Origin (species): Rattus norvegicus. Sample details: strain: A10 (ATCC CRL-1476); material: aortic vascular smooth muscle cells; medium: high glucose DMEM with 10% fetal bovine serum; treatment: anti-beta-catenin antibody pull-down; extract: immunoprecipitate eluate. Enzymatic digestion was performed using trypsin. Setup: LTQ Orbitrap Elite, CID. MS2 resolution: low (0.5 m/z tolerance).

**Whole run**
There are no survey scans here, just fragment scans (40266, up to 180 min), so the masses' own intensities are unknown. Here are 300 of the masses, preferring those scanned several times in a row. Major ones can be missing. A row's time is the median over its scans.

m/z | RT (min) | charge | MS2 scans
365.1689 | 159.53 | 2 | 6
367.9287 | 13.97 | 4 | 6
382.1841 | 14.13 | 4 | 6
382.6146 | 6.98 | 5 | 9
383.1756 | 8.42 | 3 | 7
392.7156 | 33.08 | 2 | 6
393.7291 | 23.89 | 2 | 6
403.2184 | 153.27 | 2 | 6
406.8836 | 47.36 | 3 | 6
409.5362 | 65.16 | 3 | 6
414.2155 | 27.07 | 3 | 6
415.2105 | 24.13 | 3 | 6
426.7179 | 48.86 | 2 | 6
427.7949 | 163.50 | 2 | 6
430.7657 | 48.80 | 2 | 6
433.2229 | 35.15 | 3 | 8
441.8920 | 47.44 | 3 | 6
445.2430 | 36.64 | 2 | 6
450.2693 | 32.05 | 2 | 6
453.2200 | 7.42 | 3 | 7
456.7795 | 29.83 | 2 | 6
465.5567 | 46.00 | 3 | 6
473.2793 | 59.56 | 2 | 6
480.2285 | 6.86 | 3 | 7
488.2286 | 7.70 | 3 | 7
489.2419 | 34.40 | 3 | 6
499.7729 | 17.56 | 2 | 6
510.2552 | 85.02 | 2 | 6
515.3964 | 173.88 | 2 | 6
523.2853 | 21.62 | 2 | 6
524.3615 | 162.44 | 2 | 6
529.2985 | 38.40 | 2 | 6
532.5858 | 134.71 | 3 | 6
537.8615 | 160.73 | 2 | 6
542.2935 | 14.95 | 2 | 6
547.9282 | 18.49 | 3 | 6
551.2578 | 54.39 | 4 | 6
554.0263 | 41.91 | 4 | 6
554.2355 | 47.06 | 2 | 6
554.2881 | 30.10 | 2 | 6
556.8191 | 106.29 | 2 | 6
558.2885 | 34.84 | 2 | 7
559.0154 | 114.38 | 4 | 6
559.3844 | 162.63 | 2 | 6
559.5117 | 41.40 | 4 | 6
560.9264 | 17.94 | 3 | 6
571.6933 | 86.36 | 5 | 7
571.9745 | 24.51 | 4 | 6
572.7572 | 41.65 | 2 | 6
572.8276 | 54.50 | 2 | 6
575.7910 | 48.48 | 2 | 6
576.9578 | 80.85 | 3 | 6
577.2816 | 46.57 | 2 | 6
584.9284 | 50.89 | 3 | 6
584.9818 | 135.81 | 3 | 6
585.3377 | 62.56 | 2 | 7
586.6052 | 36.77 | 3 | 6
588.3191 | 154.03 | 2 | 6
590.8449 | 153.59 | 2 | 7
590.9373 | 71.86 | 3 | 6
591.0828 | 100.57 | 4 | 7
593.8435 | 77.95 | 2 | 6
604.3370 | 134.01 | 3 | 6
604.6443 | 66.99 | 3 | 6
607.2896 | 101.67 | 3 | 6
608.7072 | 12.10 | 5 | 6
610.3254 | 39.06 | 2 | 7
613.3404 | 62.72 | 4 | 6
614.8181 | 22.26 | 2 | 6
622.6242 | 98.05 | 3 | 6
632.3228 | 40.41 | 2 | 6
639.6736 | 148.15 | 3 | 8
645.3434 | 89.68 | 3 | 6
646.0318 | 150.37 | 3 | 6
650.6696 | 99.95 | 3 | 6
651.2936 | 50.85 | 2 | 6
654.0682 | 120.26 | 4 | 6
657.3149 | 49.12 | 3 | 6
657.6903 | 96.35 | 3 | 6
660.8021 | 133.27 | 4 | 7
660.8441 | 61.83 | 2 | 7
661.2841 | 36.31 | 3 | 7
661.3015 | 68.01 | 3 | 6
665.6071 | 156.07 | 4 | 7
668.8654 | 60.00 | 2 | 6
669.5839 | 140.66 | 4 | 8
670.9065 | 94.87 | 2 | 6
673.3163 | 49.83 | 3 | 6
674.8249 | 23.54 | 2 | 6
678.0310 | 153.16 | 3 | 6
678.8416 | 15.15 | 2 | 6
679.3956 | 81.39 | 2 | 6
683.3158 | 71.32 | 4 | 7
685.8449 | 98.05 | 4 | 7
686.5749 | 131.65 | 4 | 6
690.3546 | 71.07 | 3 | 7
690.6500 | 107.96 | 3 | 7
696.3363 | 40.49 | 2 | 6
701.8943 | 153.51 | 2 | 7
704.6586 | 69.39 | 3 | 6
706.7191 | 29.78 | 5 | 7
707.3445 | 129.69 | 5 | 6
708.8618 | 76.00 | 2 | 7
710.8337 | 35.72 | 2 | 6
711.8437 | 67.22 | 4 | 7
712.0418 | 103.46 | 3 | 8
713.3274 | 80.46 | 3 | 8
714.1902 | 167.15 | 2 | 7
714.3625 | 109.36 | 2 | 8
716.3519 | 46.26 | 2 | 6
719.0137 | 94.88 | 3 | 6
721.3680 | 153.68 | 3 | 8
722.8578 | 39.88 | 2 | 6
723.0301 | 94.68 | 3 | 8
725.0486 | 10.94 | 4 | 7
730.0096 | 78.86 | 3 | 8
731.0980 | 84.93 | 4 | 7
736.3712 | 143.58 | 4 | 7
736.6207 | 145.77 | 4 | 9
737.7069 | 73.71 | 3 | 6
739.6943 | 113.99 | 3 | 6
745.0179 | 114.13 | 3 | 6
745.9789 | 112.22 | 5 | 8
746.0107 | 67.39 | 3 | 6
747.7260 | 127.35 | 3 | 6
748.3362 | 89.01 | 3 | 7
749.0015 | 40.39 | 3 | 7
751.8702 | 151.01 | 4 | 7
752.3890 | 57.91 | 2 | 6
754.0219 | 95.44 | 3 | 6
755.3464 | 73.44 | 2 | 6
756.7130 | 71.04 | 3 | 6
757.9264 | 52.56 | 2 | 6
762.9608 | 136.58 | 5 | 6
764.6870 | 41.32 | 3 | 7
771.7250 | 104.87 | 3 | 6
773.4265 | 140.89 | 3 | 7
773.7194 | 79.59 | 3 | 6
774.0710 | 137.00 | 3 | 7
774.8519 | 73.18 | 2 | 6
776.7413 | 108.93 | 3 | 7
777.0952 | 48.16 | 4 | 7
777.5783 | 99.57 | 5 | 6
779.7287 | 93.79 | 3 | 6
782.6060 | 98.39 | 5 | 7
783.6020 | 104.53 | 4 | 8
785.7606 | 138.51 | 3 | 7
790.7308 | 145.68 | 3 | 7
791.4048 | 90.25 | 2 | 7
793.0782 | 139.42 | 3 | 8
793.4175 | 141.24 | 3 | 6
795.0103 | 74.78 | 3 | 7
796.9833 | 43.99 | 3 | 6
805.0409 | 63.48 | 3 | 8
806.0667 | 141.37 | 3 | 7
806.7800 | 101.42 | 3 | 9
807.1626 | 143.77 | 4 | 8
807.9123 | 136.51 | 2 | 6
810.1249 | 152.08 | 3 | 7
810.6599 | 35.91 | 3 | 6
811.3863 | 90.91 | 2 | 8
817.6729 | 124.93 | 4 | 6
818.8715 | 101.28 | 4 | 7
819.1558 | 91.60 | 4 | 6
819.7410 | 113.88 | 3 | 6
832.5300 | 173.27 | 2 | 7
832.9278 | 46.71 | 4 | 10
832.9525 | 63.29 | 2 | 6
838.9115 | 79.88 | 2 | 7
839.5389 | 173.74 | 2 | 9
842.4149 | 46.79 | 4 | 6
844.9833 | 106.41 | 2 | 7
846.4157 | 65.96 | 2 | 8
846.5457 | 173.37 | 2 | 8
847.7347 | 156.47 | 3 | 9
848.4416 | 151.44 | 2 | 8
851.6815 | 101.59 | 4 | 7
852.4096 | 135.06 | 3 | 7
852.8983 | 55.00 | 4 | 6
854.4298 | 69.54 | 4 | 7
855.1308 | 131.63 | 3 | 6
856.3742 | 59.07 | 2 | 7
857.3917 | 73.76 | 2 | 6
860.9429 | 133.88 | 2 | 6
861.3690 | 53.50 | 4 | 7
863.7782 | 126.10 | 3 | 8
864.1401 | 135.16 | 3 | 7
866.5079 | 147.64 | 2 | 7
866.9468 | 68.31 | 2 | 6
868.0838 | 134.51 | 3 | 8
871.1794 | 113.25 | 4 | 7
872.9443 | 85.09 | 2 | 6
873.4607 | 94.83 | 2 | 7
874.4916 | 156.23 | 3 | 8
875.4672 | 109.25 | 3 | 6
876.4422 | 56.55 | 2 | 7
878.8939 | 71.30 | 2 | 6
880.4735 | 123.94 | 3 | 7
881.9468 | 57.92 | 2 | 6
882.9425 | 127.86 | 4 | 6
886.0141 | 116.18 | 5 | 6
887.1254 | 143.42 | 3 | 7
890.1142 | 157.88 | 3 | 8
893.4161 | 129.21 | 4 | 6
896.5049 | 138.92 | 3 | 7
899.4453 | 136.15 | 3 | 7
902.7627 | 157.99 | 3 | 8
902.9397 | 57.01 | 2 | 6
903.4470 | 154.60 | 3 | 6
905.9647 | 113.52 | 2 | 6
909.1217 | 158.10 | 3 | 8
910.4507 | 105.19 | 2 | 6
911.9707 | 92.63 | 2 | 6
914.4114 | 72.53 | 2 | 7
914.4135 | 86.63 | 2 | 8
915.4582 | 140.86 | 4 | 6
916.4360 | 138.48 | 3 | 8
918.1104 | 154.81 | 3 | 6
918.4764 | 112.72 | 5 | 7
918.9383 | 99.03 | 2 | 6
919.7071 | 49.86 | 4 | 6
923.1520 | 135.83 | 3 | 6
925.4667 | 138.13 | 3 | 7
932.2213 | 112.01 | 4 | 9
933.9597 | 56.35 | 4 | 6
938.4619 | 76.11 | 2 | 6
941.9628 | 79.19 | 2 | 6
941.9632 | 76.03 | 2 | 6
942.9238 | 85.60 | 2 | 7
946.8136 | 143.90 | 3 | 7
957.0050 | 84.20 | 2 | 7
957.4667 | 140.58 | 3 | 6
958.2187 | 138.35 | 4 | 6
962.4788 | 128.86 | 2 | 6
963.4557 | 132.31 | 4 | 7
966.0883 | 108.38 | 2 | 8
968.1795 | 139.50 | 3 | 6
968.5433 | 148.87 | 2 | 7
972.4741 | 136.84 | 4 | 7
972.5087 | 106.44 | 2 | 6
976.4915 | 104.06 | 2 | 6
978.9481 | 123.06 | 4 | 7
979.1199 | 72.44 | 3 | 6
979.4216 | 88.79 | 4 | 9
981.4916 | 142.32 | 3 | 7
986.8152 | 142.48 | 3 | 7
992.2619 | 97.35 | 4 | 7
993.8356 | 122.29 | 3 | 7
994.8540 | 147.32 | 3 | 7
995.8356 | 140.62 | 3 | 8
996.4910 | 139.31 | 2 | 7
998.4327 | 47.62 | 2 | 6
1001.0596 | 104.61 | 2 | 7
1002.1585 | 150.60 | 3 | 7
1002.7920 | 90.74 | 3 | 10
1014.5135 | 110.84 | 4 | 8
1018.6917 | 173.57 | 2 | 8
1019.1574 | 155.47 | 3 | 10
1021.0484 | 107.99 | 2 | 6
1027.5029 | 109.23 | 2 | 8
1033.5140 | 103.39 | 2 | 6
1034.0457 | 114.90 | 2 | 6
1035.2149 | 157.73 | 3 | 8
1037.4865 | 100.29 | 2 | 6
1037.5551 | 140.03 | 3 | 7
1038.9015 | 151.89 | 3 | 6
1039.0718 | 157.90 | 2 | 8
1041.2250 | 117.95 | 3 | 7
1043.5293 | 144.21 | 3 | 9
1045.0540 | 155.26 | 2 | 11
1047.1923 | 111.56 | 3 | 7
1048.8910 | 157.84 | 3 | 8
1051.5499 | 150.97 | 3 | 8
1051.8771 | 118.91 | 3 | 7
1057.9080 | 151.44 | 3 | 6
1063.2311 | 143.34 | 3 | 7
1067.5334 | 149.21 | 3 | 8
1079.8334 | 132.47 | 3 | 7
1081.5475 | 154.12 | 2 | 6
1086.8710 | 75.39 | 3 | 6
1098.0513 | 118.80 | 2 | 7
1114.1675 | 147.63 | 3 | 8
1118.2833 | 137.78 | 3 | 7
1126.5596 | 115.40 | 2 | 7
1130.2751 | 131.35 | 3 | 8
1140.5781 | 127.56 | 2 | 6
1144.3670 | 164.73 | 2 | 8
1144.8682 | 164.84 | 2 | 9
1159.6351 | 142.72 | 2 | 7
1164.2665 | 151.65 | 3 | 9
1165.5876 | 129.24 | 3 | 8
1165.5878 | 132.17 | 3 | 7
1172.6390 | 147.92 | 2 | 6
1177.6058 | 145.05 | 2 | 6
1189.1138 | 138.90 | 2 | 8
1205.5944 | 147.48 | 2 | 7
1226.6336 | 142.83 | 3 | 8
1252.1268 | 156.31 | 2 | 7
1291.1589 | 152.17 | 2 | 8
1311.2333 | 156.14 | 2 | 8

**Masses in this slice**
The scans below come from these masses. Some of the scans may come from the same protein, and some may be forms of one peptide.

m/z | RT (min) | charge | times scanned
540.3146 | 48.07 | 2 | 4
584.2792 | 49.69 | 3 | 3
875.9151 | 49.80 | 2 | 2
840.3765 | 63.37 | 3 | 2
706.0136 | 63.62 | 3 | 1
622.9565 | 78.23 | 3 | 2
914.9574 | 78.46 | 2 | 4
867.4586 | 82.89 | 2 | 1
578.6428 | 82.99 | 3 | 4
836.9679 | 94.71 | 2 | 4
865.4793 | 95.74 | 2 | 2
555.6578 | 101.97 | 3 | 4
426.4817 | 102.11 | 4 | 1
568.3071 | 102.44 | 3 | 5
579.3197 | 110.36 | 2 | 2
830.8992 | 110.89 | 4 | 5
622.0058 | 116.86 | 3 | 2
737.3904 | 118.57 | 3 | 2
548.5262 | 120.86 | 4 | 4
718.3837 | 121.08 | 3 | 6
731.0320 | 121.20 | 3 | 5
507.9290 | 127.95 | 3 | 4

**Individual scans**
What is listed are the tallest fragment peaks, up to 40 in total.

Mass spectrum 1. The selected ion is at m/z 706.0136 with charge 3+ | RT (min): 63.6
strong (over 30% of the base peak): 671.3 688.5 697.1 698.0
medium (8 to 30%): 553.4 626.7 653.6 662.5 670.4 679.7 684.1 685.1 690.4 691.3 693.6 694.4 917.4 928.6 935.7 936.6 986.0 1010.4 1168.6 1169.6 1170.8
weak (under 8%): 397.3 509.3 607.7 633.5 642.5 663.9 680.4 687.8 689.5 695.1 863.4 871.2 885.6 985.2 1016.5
What it could be:
- DKHSPELQVAFADC[Carbamidomethyl]AADIK with an M+1 precursor [almost certain]
Identified fragments: 863.4: y8, 1010.4: y9 +F, 936.6: y17++, 694.4: b6, 935.7: b8 +LQ, 553.4: b10++ +VA, 626.7: b11++ +F, 662.5: b12++ +A, 871.2: b16++, 928.6: b17++ +D, 985.2: b18++ +I, 917.4: b8-H2O, 1016.5: b9-H2O, 653.6: b12-H2O++

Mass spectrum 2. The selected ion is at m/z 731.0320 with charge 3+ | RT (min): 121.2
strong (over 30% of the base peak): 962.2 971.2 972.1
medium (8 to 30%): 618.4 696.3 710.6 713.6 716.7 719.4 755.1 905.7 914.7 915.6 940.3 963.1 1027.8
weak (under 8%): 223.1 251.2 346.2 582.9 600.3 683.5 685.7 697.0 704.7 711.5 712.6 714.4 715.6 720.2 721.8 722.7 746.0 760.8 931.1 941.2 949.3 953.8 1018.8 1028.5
What it could be:
- HILGFDTGDAVLNEAAQILR, carrying a calcium ion in place of two protons (+37.947 Da) at an undetermined site [about even]
Identified fragments: 600.3: y5, 704.7: y13++, 755.1: y14++ +T, 971.2: y18++, 251.2: b2 +HI, 683.5: b6, 582.9: b11++, 746.0: y14-H2O++, 905.7: y17-H2O++, 962.2: y18-H2O++, 1018.8: y19-H2O++, 696.3: b13++ or y13-NH3++, 914.7: y8 or y17++, 1027.8: y9 or y19++

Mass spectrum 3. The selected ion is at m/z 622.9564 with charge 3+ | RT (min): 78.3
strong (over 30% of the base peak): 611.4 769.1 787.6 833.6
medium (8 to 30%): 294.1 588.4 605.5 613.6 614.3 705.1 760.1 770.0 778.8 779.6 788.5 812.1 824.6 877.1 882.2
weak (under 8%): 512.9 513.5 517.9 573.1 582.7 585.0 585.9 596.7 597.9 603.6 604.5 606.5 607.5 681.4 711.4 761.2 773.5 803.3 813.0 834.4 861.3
What it could be: not identified

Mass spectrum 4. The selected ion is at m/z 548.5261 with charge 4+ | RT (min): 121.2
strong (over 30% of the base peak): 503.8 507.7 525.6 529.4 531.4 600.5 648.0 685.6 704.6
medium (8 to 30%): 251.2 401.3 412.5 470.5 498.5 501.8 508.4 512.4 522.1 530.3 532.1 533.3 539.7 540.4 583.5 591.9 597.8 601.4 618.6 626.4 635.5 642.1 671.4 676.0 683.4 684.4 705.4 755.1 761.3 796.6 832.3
What it could be:
- HILGFDTGDAVLNEAAQILR, carrying a calcium ion in place of two protons (+37.947 Da) at an undetermined site [about even]
Identified fragments: 401.3: y3 +ILR, 529.4: y4 +Q, 600.5: y5 +A, 671.4: y6 +A, 676.0: y12++, 704.6: y13++ +G, 755.1: y14++ +T, 251.2: b2 +HI, 683.4: b6, 533.3: b10++, 761.3: b14++, 796.6: b15++ +A, 832.3: b16++ +A, 512.4: y4-NH3, 601.4: y5 iso1, 684.4: b6 iso1

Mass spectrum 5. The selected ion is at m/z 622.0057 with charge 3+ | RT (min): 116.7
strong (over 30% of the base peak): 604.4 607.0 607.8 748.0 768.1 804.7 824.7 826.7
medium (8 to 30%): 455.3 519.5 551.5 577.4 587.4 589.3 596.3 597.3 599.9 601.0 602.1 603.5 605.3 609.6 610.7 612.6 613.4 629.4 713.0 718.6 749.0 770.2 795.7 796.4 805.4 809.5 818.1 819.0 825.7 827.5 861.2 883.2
What it could be:
- VLLAVFVEQPTPFLPR and a calcium ion in place of two protons (+37.947 Da), position not fixed by the fragments [less likely]
Identified fragments: 629.4: y5, 770.2: y13++, 826.7: y14++ +L, 883.2: y15++ +L, 455.3: b8++, 519.5: b9++ +Q, 809.5: y7-H2O

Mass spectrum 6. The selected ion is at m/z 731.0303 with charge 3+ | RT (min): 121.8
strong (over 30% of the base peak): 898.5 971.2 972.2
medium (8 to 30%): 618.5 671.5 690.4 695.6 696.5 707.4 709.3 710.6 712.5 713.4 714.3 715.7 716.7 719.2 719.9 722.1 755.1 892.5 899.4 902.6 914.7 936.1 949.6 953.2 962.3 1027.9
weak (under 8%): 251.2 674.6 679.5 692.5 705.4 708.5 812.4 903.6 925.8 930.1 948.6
What it could be: unknown

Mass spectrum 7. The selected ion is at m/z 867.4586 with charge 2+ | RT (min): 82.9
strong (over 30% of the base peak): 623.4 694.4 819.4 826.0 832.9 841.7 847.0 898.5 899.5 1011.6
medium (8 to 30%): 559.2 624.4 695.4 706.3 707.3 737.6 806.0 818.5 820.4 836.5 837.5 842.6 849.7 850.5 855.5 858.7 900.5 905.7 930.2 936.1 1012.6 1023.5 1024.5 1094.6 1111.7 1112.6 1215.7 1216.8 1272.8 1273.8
What it could be:
- FLNSGGFIGFAPTIHR [almost certain]
Identified fragments: 623.4: y5, 694.4: y6 +A, 841.7: y7 +F, 898.5: y8 +G, 1011.6: y9 +I, 1215.7: y11 +GF, 1272.8: y12 +G, 737.6: y14++ +NS, 836.5: b8, 1111.7: b11 +GFA, 559.2: b6-NH3, 706.3: b7-NH3, 818.5: b8-H2O, 819.4: b8-NH3, 1023.5: b10-NH3, 1094.6: b11-NH3, 858.7: precursor-H2O++, 624.4: y5 iso1, 695.4: y6 iso1, 820.4: b8-NH3 iso1, 842.6: y7 iso1, 899.5: y8 iso1, 1012.6: y9 iso1, 1024.5: b10-NH3 iso1, 1112.6: b11 iso1, 1273.8: y12 iso1

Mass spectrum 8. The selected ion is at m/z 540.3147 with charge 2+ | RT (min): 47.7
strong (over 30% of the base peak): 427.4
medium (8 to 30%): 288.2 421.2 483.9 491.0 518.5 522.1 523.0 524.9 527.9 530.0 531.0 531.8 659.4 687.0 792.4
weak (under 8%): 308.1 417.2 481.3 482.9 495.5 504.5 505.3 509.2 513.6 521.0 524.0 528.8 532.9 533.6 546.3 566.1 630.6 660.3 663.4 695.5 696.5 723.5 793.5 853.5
What it could be:
- LLH[Carbamidomethyl]IEELR [highly likely]
Identified fragments: 288.2: y2 +LR, 417.2: y3 +E, 546.3: y4 +E, 659.4: y5 +I, 853.5: y6 +H[Carbamidomethyl], 427.4: y6++, 483.9: y7++ +L, 421.2: b3 +LLH[Carbamidomethyl], 663.4: b5 +IE, 792.4: b6 +E, 660.3: y5 iso1, 793.5: b6 iso1

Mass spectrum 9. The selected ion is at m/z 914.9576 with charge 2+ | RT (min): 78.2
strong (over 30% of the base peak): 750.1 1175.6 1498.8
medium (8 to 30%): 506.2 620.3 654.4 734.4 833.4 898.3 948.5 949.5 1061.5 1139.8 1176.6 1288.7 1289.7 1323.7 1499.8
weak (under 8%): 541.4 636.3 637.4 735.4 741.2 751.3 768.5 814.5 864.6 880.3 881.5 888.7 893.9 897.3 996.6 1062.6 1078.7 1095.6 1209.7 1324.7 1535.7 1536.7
What it could be:
- NSEPLINLDVNNPDFK [almost certain]
Identified fragments: 506.2: y4, 620.3: y5 +N, 734.4: y6 +N, 833.4: y7 +V, 948.5: y8 +D, 1061.5: y9 +L, 1175.6: y10 +N, 1288.7: y11 +I, 1498.8: y13 +PL, 750.1: y13++, 814.5: y14++ +E, 541.4: b5, 654.4: b6 +I, 768.5: b7 +N, 881.5: b8 +L, 996.6: b9 +D, 1095.6: b10 +V, 1209.7: b11 +N, 1323.7: b12 +N, 1535.7: b14 +PD, 636.3: b6-H2O, 864.6: b8-NH3, 1078.7: b10-NH3, 735.4: y6 iso1, 949.5: y8 iso1, 1062.6: y9 iso1, 1176.6: y10 iso1, 1289.7: y11 iso1, 1324.7: b12 iso1, 1499.8: y13 iso1, 1536.7: b14 iso1

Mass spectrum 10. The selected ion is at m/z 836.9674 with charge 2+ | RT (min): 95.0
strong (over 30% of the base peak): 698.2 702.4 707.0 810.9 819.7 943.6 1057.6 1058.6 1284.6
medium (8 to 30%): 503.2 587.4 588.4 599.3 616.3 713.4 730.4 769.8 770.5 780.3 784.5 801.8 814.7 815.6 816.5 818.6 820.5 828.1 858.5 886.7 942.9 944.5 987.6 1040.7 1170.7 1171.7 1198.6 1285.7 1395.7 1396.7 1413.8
What it could be:
- IFQNLNGALDEVVLK [almost certain]
Identified fragments: 587.4: y5, 702.4: y6 +D, 815.6: y7 +L, 943.6: y9 +GA, 1057.6: y10 +N, 1170.7: y11 +L, 1284.6: y12 +N, 707.0: y13++ +Q, 503.2: b4, 616.3: b5 +L, 730.4: b6 +N, 858.5: b8 +GA, 1413.8: b13, 1040.7: y10-NH3, 599.3: b5-NH3, 713.4: b6-NH3, 1198.6: b11-NH3, 1395.7: b13-H2O or y13-NH3, 828.1: precursor-H2O++, 816.5: y7 iso1, 944.5: y9 iso1, 1058.6: y10 iso1, 1171.7: y11 iso1, 1285.7: y12 iso1

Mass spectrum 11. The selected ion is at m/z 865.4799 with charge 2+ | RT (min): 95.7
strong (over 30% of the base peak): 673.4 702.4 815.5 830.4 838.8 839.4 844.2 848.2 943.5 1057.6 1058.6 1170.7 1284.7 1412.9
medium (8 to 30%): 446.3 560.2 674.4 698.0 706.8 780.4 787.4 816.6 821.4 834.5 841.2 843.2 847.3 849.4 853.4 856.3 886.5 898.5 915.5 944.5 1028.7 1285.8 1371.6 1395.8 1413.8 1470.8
Relative to scan 10, this peptide measures about 57.03 Da heavier. Shared peaks include that scan's y6, y7, y9, y10, y11, y12 and y13++. Moved by the same mass: that scan's b4 to 560.2, b5 to 673.4, b6 to 787.4, b8 to 915.5, b13 to 1470.8.
What it could be:
- [Carbamidomethyl]-IFQNLNGALDEVVLK [highly likely]
Identified fragments: 702.4: y6, 815.5: y7 +L, 886.5: y8 +A, 943.5: y9 +G, 1057.6: y10 +N, 1170.7: y11 +L, 1284.7: y12 +N, 1412.9: y13 +Q, 706.8: y13++, 780.4: y14++ +F, 446.3: b3 +[Carbamidomethyl]-IFQ, 560.2: b4 +N, 673.4: b5 +L, 787.4: b6 +N, 915.5: b8 +GA, 1371.6: b12, 1470.8: b13 +V, 1395.8: y13-NH3, 698.0: y13-H2O++, 898.5: b8-NH3, 856.3: precursor-H2O++, 674.4: b5 iso1, 816.6: y7 iso1, 944.5: y9 iso1, 1058.6: y10 iso1, 1285.8: y12 iso1, 1413.8: y13 iso1

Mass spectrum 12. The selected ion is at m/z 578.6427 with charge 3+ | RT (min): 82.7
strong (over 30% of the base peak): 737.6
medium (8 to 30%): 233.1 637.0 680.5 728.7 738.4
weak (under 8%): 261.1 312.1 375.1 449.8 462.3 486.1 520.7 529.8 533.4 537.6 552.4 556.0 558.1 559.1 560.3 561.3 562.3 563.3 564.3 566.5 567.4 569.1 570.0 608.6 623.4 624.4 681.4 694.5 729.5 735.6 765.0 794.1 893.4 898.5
Same neutral mass as scan 7, at another charge and at about the same time. The peaks in common include scan 7's y5, y6, y8 and y14++.
What it could be:
- FLNSGGFIGFAPTIHR [almost certain]
Identified fragments: 623.4: y5, 694.5: y6 +A, 898.5: y8 +GF, 449.8: y8++, 608.6: y11++ +GFI, 637.0: y12++ +G, 680.5: y13++ +S, 737.6: y14++ +N, 794.1: y15++ +L, 261.1: b2 +FL, 728.7: y14-H2O++, 233.1: a2, 624.4: y5 iso1

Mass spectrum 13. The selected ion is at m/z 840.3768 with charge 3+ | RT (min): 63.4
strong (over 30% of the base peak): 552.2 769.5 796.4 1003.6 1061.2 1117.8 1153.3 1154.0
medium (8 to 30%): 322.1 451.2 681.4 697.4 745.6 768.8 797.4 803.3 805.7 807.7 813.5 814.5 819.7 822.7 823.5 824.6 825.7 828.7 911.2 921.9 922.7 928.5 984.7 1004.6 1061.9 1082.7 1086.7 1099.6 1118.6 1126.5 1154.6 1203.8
What it could be:
- LTALDYHNPTGFNC[Trioxidation]KDETEFR [more likely than not]
Identified fragments: 322.1: y2 +FR, 451.2: y3 +E, 552.2: y4 +T, 681.4: y5 +E, 697.4: y11++, 921.9: y15++, 1003.6: y16++ +Y, 1061.2: y17++ +D, 1117.8: y18++ +L, 745.6: y18+++, 1153.3: y19++ +A, 1203.8: y20++ +T, 814.5: b7, 928.5: b8 +N, 1126.5: b10 +PT, 984.7: b17++, 1099.6: b19++ +TE, 796.4: y6 or y13++

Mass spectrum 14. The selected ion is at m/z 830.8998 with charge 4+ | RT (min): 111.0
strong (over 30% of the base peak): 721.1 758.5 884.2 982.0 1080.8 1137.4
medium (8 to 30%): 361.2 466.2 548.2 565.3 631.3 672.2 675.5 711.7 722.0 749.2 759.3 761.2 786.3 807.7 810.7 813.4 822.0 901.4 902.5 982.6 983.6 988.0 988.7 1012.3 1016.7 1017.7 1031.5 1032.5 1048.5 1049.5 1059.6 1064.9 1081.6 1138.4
What it could be:
- LLSTSHYDTDHLHPDLWQIFDNPVDWR [highly likely]
Identified fragments: 361.2: y2 +WR, 786.3: y6, 901.4: y7 +D, 1048.5: y8 +F, 1016.7: b17++, 1080.8: b18++ +Q, 721.1: b18+++, 1137.4: b19++ +I, 758.5: b19+++, 884.2: b22+++ +FDN, 672.2: y5 or b17-H2O+++, 902.5: y7 iso1

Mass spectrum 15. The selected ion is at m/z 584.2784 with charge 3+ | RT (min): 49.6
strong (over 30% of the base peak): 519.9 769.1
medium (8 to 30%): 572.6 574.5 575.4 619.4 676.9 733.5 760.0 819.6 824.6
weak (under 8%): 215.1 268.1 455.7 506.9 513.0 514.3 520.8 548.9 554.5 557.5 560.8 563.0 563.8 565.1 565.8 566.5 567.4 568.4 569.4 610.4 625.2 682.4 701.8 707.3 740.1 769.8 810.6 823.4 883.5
What it could be:
- LTALDYHNPTGFNC[Carbamidomethyl]K [almost certain]
Identified fragments: 625.2: y5, 823.4: y7 +PT, 619.4: y10++ +YHN, 676.9: y11++ +D, 733.5: y12++ +L, 769.1: y13++ +A, 819.6: y14++ +T, 215.1: b2 +LT, 514.3: b5 +ALD, 563.8: b10++, 760.0: y13-H2O++, 268.1: b3-H2O

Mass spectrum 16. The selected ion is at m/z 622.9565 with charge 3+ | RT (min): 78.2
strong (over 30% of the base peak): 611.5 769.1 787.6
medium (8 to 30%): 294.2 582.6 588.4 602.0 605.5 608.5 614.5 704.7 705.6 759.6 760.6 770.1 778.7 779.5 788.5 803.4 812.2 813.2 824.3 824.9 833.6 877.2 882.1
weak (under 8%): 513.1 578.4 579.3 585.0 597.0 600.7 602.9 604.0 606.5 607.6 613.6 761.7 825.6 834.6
What it could be:
- NSEPLINLDVNNPDFK with a calcium ion in place of two protons (+37.947 Da); the site is not settled [less likely]
Identified fragments: 294.2: y2 +FK, 769.1: y13++, 833.6: y14++ +E, 877.2: y15++ +S, 605.5: b11++, 787.6: b14++ +NPD[Cation:Ca]

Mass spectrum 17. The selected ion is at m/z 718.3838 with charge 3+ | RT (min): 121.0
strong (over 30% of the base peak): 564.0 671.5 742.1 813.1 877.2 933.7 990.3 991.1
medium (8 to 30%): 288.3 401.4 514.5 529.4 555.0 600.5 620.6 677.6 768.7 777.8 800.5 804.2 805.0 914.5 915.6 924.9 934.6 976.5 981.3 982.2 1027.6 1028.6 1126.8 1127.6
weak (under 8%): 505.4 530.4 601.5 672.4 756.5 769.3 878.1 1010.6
What it could be:
- HILGFDTGDAVLNEAAQILR [almost certain]
Identified fragments: 288.3: y2 +LR, 401.4: y3 +I, 529.4: y4 +Q, 600.5: y5 +A, 671.5: y6 +A, 800.5: y7 +E, 914.5: y8 +N, 1126.8: y10 +VL, 620.6: b12++, 677.6: b13++ +N, 742.1: b14++ +E, 777.8: b15++ +A, 813.1: b16++ +A, 877.2: b17++ +Q, 933.7: b18++ +I, 990.3: b19++ +L, 1010.6: y9-NH3, 768.7: b15-H2O++, 981.3: b19-H2O++, 756.5: a7, 514.5: b10++ or y9++, 555.0: b11-H2O++ or y10-H2O++, 564.0: b11++ or y10++, 1027.6: b10 or y9, 530.4: y4 iso1, 601.5: y5 iso1, 672.4: y6 iso1, 915.6: y8 iso1, 1127.6: y10 iso1

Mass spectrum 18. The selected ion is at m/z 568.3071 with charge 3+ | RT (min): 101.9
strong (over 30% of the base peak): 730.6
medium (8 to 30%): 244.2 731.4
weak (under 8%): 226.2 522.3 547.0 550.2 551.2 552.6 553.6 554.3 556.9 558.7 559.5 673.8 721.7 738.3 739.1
What it could be:
- INEAIVAVQAIIADPK and a calcium ion in place of two protons (+37.947 Da), position not fixed by the fragments [about even]
Identified fragments: 244.2: y2 +PK, 730.6: b14++

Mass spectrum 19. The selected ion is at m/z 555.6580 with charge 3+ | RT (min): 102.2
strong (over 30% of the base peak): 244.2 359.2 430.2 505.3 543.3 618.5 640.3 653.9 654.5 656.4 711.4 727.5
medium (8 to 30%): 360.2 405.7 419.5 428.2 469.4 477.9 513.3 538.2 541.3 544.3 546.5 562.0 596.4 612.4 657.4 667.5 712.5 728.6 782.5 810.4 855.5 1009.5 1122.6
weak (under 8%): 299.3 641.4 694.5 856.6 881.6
What it could be:
- INEAIVAVQAIIADPK [almost certain]
Identified fragments: 244.2: y2 +PK, 359.2: y3 +D, 430.2: y4 +A, 543.3: y5 +I, 656.4: y6 +I, 727.5: y7 +A, 855.5: y8 +Q, 477.9: y9++ +V, 541.3: b5, 640.3: b6 +V, 810.4: b8 +AV, 405.7: b8++, 1009.5: b10 +QA, 505.3: b10++, 1122.6: b11 +I, 562.0: b11++, 618.5: b12++ +I, 653.9: b13++ +A, 419.5: y8-H2O++, 694.5: b7-NH3, 612.4: a6, 428.2: b4 or y8++, 513.3: y10++ or a5, 711.4: b7 or b14++, 360.2: y3 iso1, 544.3: y5 iso1, 641.4: b6 iso1, 657.4: y6 iso1, 728.6: y7 iso1, 856.6: y8 iso1

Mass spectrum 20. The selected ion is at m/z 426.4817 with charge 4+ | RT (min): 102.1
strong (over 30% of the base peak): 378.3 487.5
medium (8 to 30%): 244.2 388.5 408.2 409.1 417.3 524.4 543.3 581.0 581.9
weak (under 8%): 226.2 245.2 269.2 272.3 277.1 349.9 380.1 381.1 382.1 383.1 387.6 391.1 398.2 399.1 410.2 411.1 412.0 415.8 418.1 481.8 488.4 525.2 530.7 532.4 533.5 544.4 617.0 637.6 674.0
What it could be:
- INEAIVAVQAIIADPK with a calcium ion in place of two protons (+37.947 Da) (unlocalised) [less likely]
Identified fragments: 244.2: y2 +PK, 581.0: y5 +IAD[Cation:Ca], 532.4: y10++, 674.0: y13++ +AIV, 524.4: b5-NH3, 525.2: b5-NH3 iso1

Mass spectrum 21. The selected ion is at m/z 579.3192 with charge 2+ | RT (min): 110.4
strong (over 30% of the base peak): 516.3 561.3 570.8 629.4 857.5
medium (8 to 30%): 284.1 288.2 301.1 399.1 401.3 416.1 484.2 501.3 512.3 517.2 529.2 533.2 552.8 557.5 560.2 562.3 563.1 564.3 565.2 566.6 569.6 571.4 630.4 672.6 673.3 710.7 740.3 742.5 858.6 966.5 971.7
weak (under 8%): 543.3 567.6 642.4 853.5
What it could be:
- WNDILDLLR [almost certain]
Identified fragments: 288.2: y2 +LR, 401.3: y3 +L, 516.3: y4 +D, 629.4: y5 +L, 742.5: y6 +I, 857.5: y7 +D, 971.7: y8 +N, 301.1: b2 +WN, 416.1: b3 +D, 529.2: b4 +I, 642.4: b5 +L, 284.1: b2-NH3, 399.1: b3-NH3, 512.3: b4-NH3, 740.3: b6-NH3, 853.5: b7-NH3, 966.5: b8-NH3, 501.3: a4, 570.8: precursor-H2O++, 517.2: y4 iso1, 630.4: y5 iso1, 858.6: y7 iso1

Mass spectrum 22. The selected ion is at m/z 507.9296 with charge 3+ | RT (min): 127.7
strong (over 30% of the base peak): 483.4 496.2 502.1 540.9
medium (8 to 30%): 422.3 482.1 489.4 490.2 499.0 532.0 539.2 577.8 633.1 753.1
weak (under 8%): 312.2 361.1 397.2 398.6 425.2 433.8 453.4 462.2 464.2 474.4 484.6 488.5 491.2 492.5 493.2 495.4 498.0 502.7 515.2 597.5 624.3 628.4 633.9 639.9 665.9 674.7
What it could be:
- QEAIDWLLGLAVR and a calcium ion in place of two protons (+37.947 Da), position not fixed by the fragments [highly likely]
Identified fragments: 515.2: y5, 628.4: y6 +L, 540.9: y9++ +D[Cation:Ca]WL, 597.5: y10++ +I, 633.1: y11++ +A, 425.2: b4-NH3, 502.1: precursor-H2O+++

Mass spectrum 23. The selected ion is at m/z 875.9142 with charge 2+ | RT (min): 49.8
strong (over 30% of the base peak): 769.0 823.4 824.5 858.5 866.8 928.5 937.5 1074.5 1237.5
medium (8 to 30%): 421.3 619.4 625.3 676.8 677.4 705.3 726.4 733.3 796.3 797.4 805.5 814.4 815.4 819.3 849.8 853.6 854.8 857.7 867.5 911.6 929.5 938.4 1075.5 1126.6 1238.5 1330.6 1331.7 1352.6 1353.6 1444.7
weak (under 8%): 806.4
The same neutral mass as scan 15, in a different charge state and at about the same time. The peaks in common include that scan's y5, y7, y10++, y11++, y12++ and y13++.
What it could be:
- LTALDYHNPTGFNC[Carbamidomethyl]K [almost certain]
Identified fragments: 421.3: y3 +NC[Carbamidomethyl]K, 625.3: y5 +GF, 726.4: y6 +T, 823.4: y7 +P, 937.5: y8 +N, 1074.5: y9 +H, 1237.5: y10 +Y, 619.4: y10++, 1352.6: y11 +D, 676.8: y11++, 733.3: y12++ +L, 769.0: y13++ +A, 677.4: b6, 814.4: b7 +H, 928.5: b8 +N, 1126.6: b10 +PT, 1330.6: b12 +GF, 1444.7: b13 +N, 805.5: y7-H2O, 796.3: b7-H2O, 866.8: precursor-H2O++, 797.4: b7-H2O iso1, 815.4: b7 iso1, 824.5: y7 iso1, 929.5: b8 iso1, 938.4: y8 iso1, 1075.5: y9 iso1, 1238.5: y10 iso1, 1331.7: b12 iso1, 1353.6: y11 iso1

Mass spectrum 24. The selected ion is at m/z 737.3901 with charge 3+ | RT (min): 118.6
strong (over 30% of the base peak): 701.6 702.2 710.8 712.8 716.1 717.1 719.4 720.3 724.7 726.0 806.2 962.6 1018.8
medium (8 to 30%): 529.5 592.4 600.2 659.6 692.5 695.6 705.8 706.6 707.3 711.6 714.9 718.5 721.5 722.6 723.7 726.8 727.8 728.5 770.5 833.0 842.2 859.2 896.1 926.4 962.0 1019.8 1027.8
What it could be:
- [Carbamidomethyl]-HILGFDTGDAVLNEAAQILR [less likely]
Identified fragments: 529.5: y4, 600.2: y5 +A, 1027.8: y9, 592.4: b11++, 705.8: b13++ +LN, 770.5: b14++ +E, 806.2: b15++ +A, 962.0: b18++ +AQI, 1018.8: b19++ +L

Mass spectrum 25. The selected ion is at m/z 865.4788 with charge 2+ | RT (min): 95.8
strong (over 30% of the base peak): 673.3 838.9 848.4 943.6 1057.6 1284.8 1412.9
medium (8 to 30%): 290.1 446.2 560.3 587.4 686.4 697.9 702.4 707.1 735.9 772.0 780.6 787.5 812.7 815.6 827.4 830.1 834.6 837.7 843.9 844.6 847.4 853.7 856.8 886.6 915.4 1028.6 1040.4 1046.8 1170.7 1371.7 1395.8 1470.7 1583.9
The same precursor as scan 11 and at about the same time. Recurring here: scan 11's y8, y9, y10, y11, y12, y13, y13++ and y14++.
What it could be:
- [Carbamidomethyl]-IFQNLNGALDEVVLK [highly likely]
Identified fragments: 587.4: y5, 702.4: y6 +D, 815.6: y7 +L, 886.6: y8 +A, 943.6: y9 +G, 1057.6: y10 +N, 1170.7: y11 +L, 1284.8: y12 +N, 1412.9: y13 +Q, 707.1: y13++, 780.6: y14++ +F, 446.2: b3 +[Carbamidomethyl]-IFQ, 560.3: b4 +N, 673.3: b5 +L, 787.5: b6 +N, 844.6: b7 +G, 915.4: b8 +A, 1028.6: b9 +L, 1371.7: b12 +DEV, 1470.7: b13 +V, 1583.9: b14 +L, 1395.8: y13-NH3, 697.9: y13-H2O++, 827.4: b7-NH3, 290.1: a2, 856.8: precursor-H2O++

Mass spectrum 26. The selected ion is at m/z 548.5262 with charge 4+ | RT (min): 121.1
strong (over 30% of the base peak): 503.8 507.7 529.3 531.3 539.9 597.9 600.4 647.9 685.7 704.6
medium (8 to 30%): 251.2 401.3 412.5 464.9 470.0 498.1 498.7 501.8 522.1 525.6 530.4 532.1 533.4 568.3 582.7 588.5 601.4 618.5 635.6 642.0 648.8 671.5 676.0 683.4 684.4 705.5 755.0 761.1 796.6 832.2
Compared with scan 17, the neutral mass is about 37.95 Da heavier. The peaks in common include that scan's y3, y4, y5 and y6. Moved by the same mass, divided by the ion's charge: scan 17's b14++ to 761.1, b15++ to 796.6, b16++ to 832.2.
What it could be:
- HILGFDTGDAVLNEAAQILR plus a calcium ion in place of two protons (+37.947 Da), site not determined [highly likely]
Identified fragments: 401.3: y3 +ILR, 529.3: y4 +Q, 600.4: y5 +A, 671.5: y6 +A, 533.4: y9++ +LNE[Cation:Ca], 582.7: y10++ +V, 618.5: y11++ +A, 676.0: y12++ +D, 704.6: y13++ +G, 755.0: y14++ +T, 251.2: b2 +HI, 568.3: b5 +LGF, 683.4: b6 +D, 761.1: b14++, 796.6: b15++ +A, 832.2: b16++ +A, 601.4: y5 iso1, 684.4: b6 iso1

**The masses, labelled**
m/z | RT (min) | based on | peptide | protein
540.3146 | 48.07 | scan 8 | LLH[Carbamidomethyl]IEELR | Rtraf
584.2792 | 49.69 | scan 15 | LTALDYHNPTGFNC[Carbamidomethyl]K | Rtraf
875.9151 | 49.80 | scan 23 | LTALDYHNPTGFNC[Carbamidomethyl]K | Rtraf
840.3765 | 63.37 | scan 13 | LTALDYHNPTGFNC[Trioxidation]KDETEFR (uncertain) | a variant or close relative of Rtraf, if the peptide is right
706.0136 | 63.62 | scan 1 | DKHSPELQVAFADC[Carbamidomethyl]AADIK with an M+1 precursor | Ptcd3
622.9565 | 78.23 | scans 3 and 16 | NSEPLINLDVNNPDFK with a calcium ion in place of two protons (+37.947 Da); the site is not settled (only a guess) | Rtraf, if the peptide is right
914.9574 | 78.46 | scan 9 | NSEPLINLDVNNPDFK | Rtraf
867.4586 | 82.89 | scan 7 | FLNSGGFIGFAPTIHR | Plod3
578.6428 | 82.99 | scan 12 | FLNSGGFIGFAPTIHR | Plod3
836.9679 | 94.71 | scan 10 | IFQNLNGALDEVVLK | Plod3
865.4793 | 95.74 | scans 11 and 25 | [Carbamidomethyl]-IFQNLNGALDEVVLK | Plod3
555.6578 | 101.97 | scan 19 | INEAIVAVQAIIADPK | Rtraf
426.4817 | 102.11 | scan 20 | INEAIVAVQAIIADPK with a calcium ion in place of two protons (+37.947 Da) (unlocalised) (only a guess) | Rtraf, if the peptide is right
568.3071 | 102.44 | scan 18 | INEAIVAVQAIIADPK with a calcium ion in place of two protons (+37.947 Da); the site is not settled (only a guess) | Rtraf, if the peptide is right
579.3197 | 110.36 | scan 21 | WNDILDLLR | Ptcd3
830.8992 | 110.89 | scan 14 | LLSTSHYDTDHLHPDLWQIFDNPVDWR | Plod3
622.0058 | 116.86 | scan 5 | VLLAVFVEQPTPFLPR + a calcium ion in place of two protons (+37.947 Da) (site open) (only a guess) | Plod3, if the peptide is right
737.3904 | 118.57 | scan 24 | [Carbamidomethyl]-HILGFDTGDAVLNEAAQILR (only a guess) | Rtraf, if the peptide is right
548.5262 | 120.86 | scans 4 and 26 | HILGFDTGDAVLNEAAQILR and a calcium ion in place of two protons (+37.947 Da), position not fixed by the fragments | Rtraf
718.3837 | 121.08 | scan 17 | HILGFDTGDAVLNEAAQILR | Rtraf
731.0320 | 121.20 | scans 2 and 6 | HILGFDTGDAVLNEAAQILR plus a calcium ion in place of two protons (+37.947 Da), site not determined (only a guess) | Rtraf, if the peptide is right
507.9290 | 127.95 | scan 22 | QEAIDWLLGLAVR and a calcium ion in place of two protons (+37.947 Da), position not fixed by the fragments | Rtraf

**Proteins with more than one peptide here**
- Scans 1 and 21: 2 peptides of Small ribosomal subunit protein mS39 (Ptcd3, A0A8I6ANU2). These scans cover residues 336-344 and 561-579 of its 747 residues.
- Scans 7, 10, 11, 12, 14 and 25: 3 peptides of Multifunctional procollagen lysine hydroxylase and glycosyltransferase LH3 (Plod3, Q5U367). These scans cover residues 166-181, 221-235 and 518-544 of its 741 residues. Scan 5 may belong here too.
- Scans 8, 9, 15, 17, 19, 22, 23 and 26: 6 peptides of RNA transcription, translation and transport factor protein (Rtraf, Q6QI16). These scans cover residues 6-20, 111-123, 168-183, 238-265 and 271-286 of its 296 residues. Scans 2, 4, 13, 16, 18, 20 and 24 may belong here too.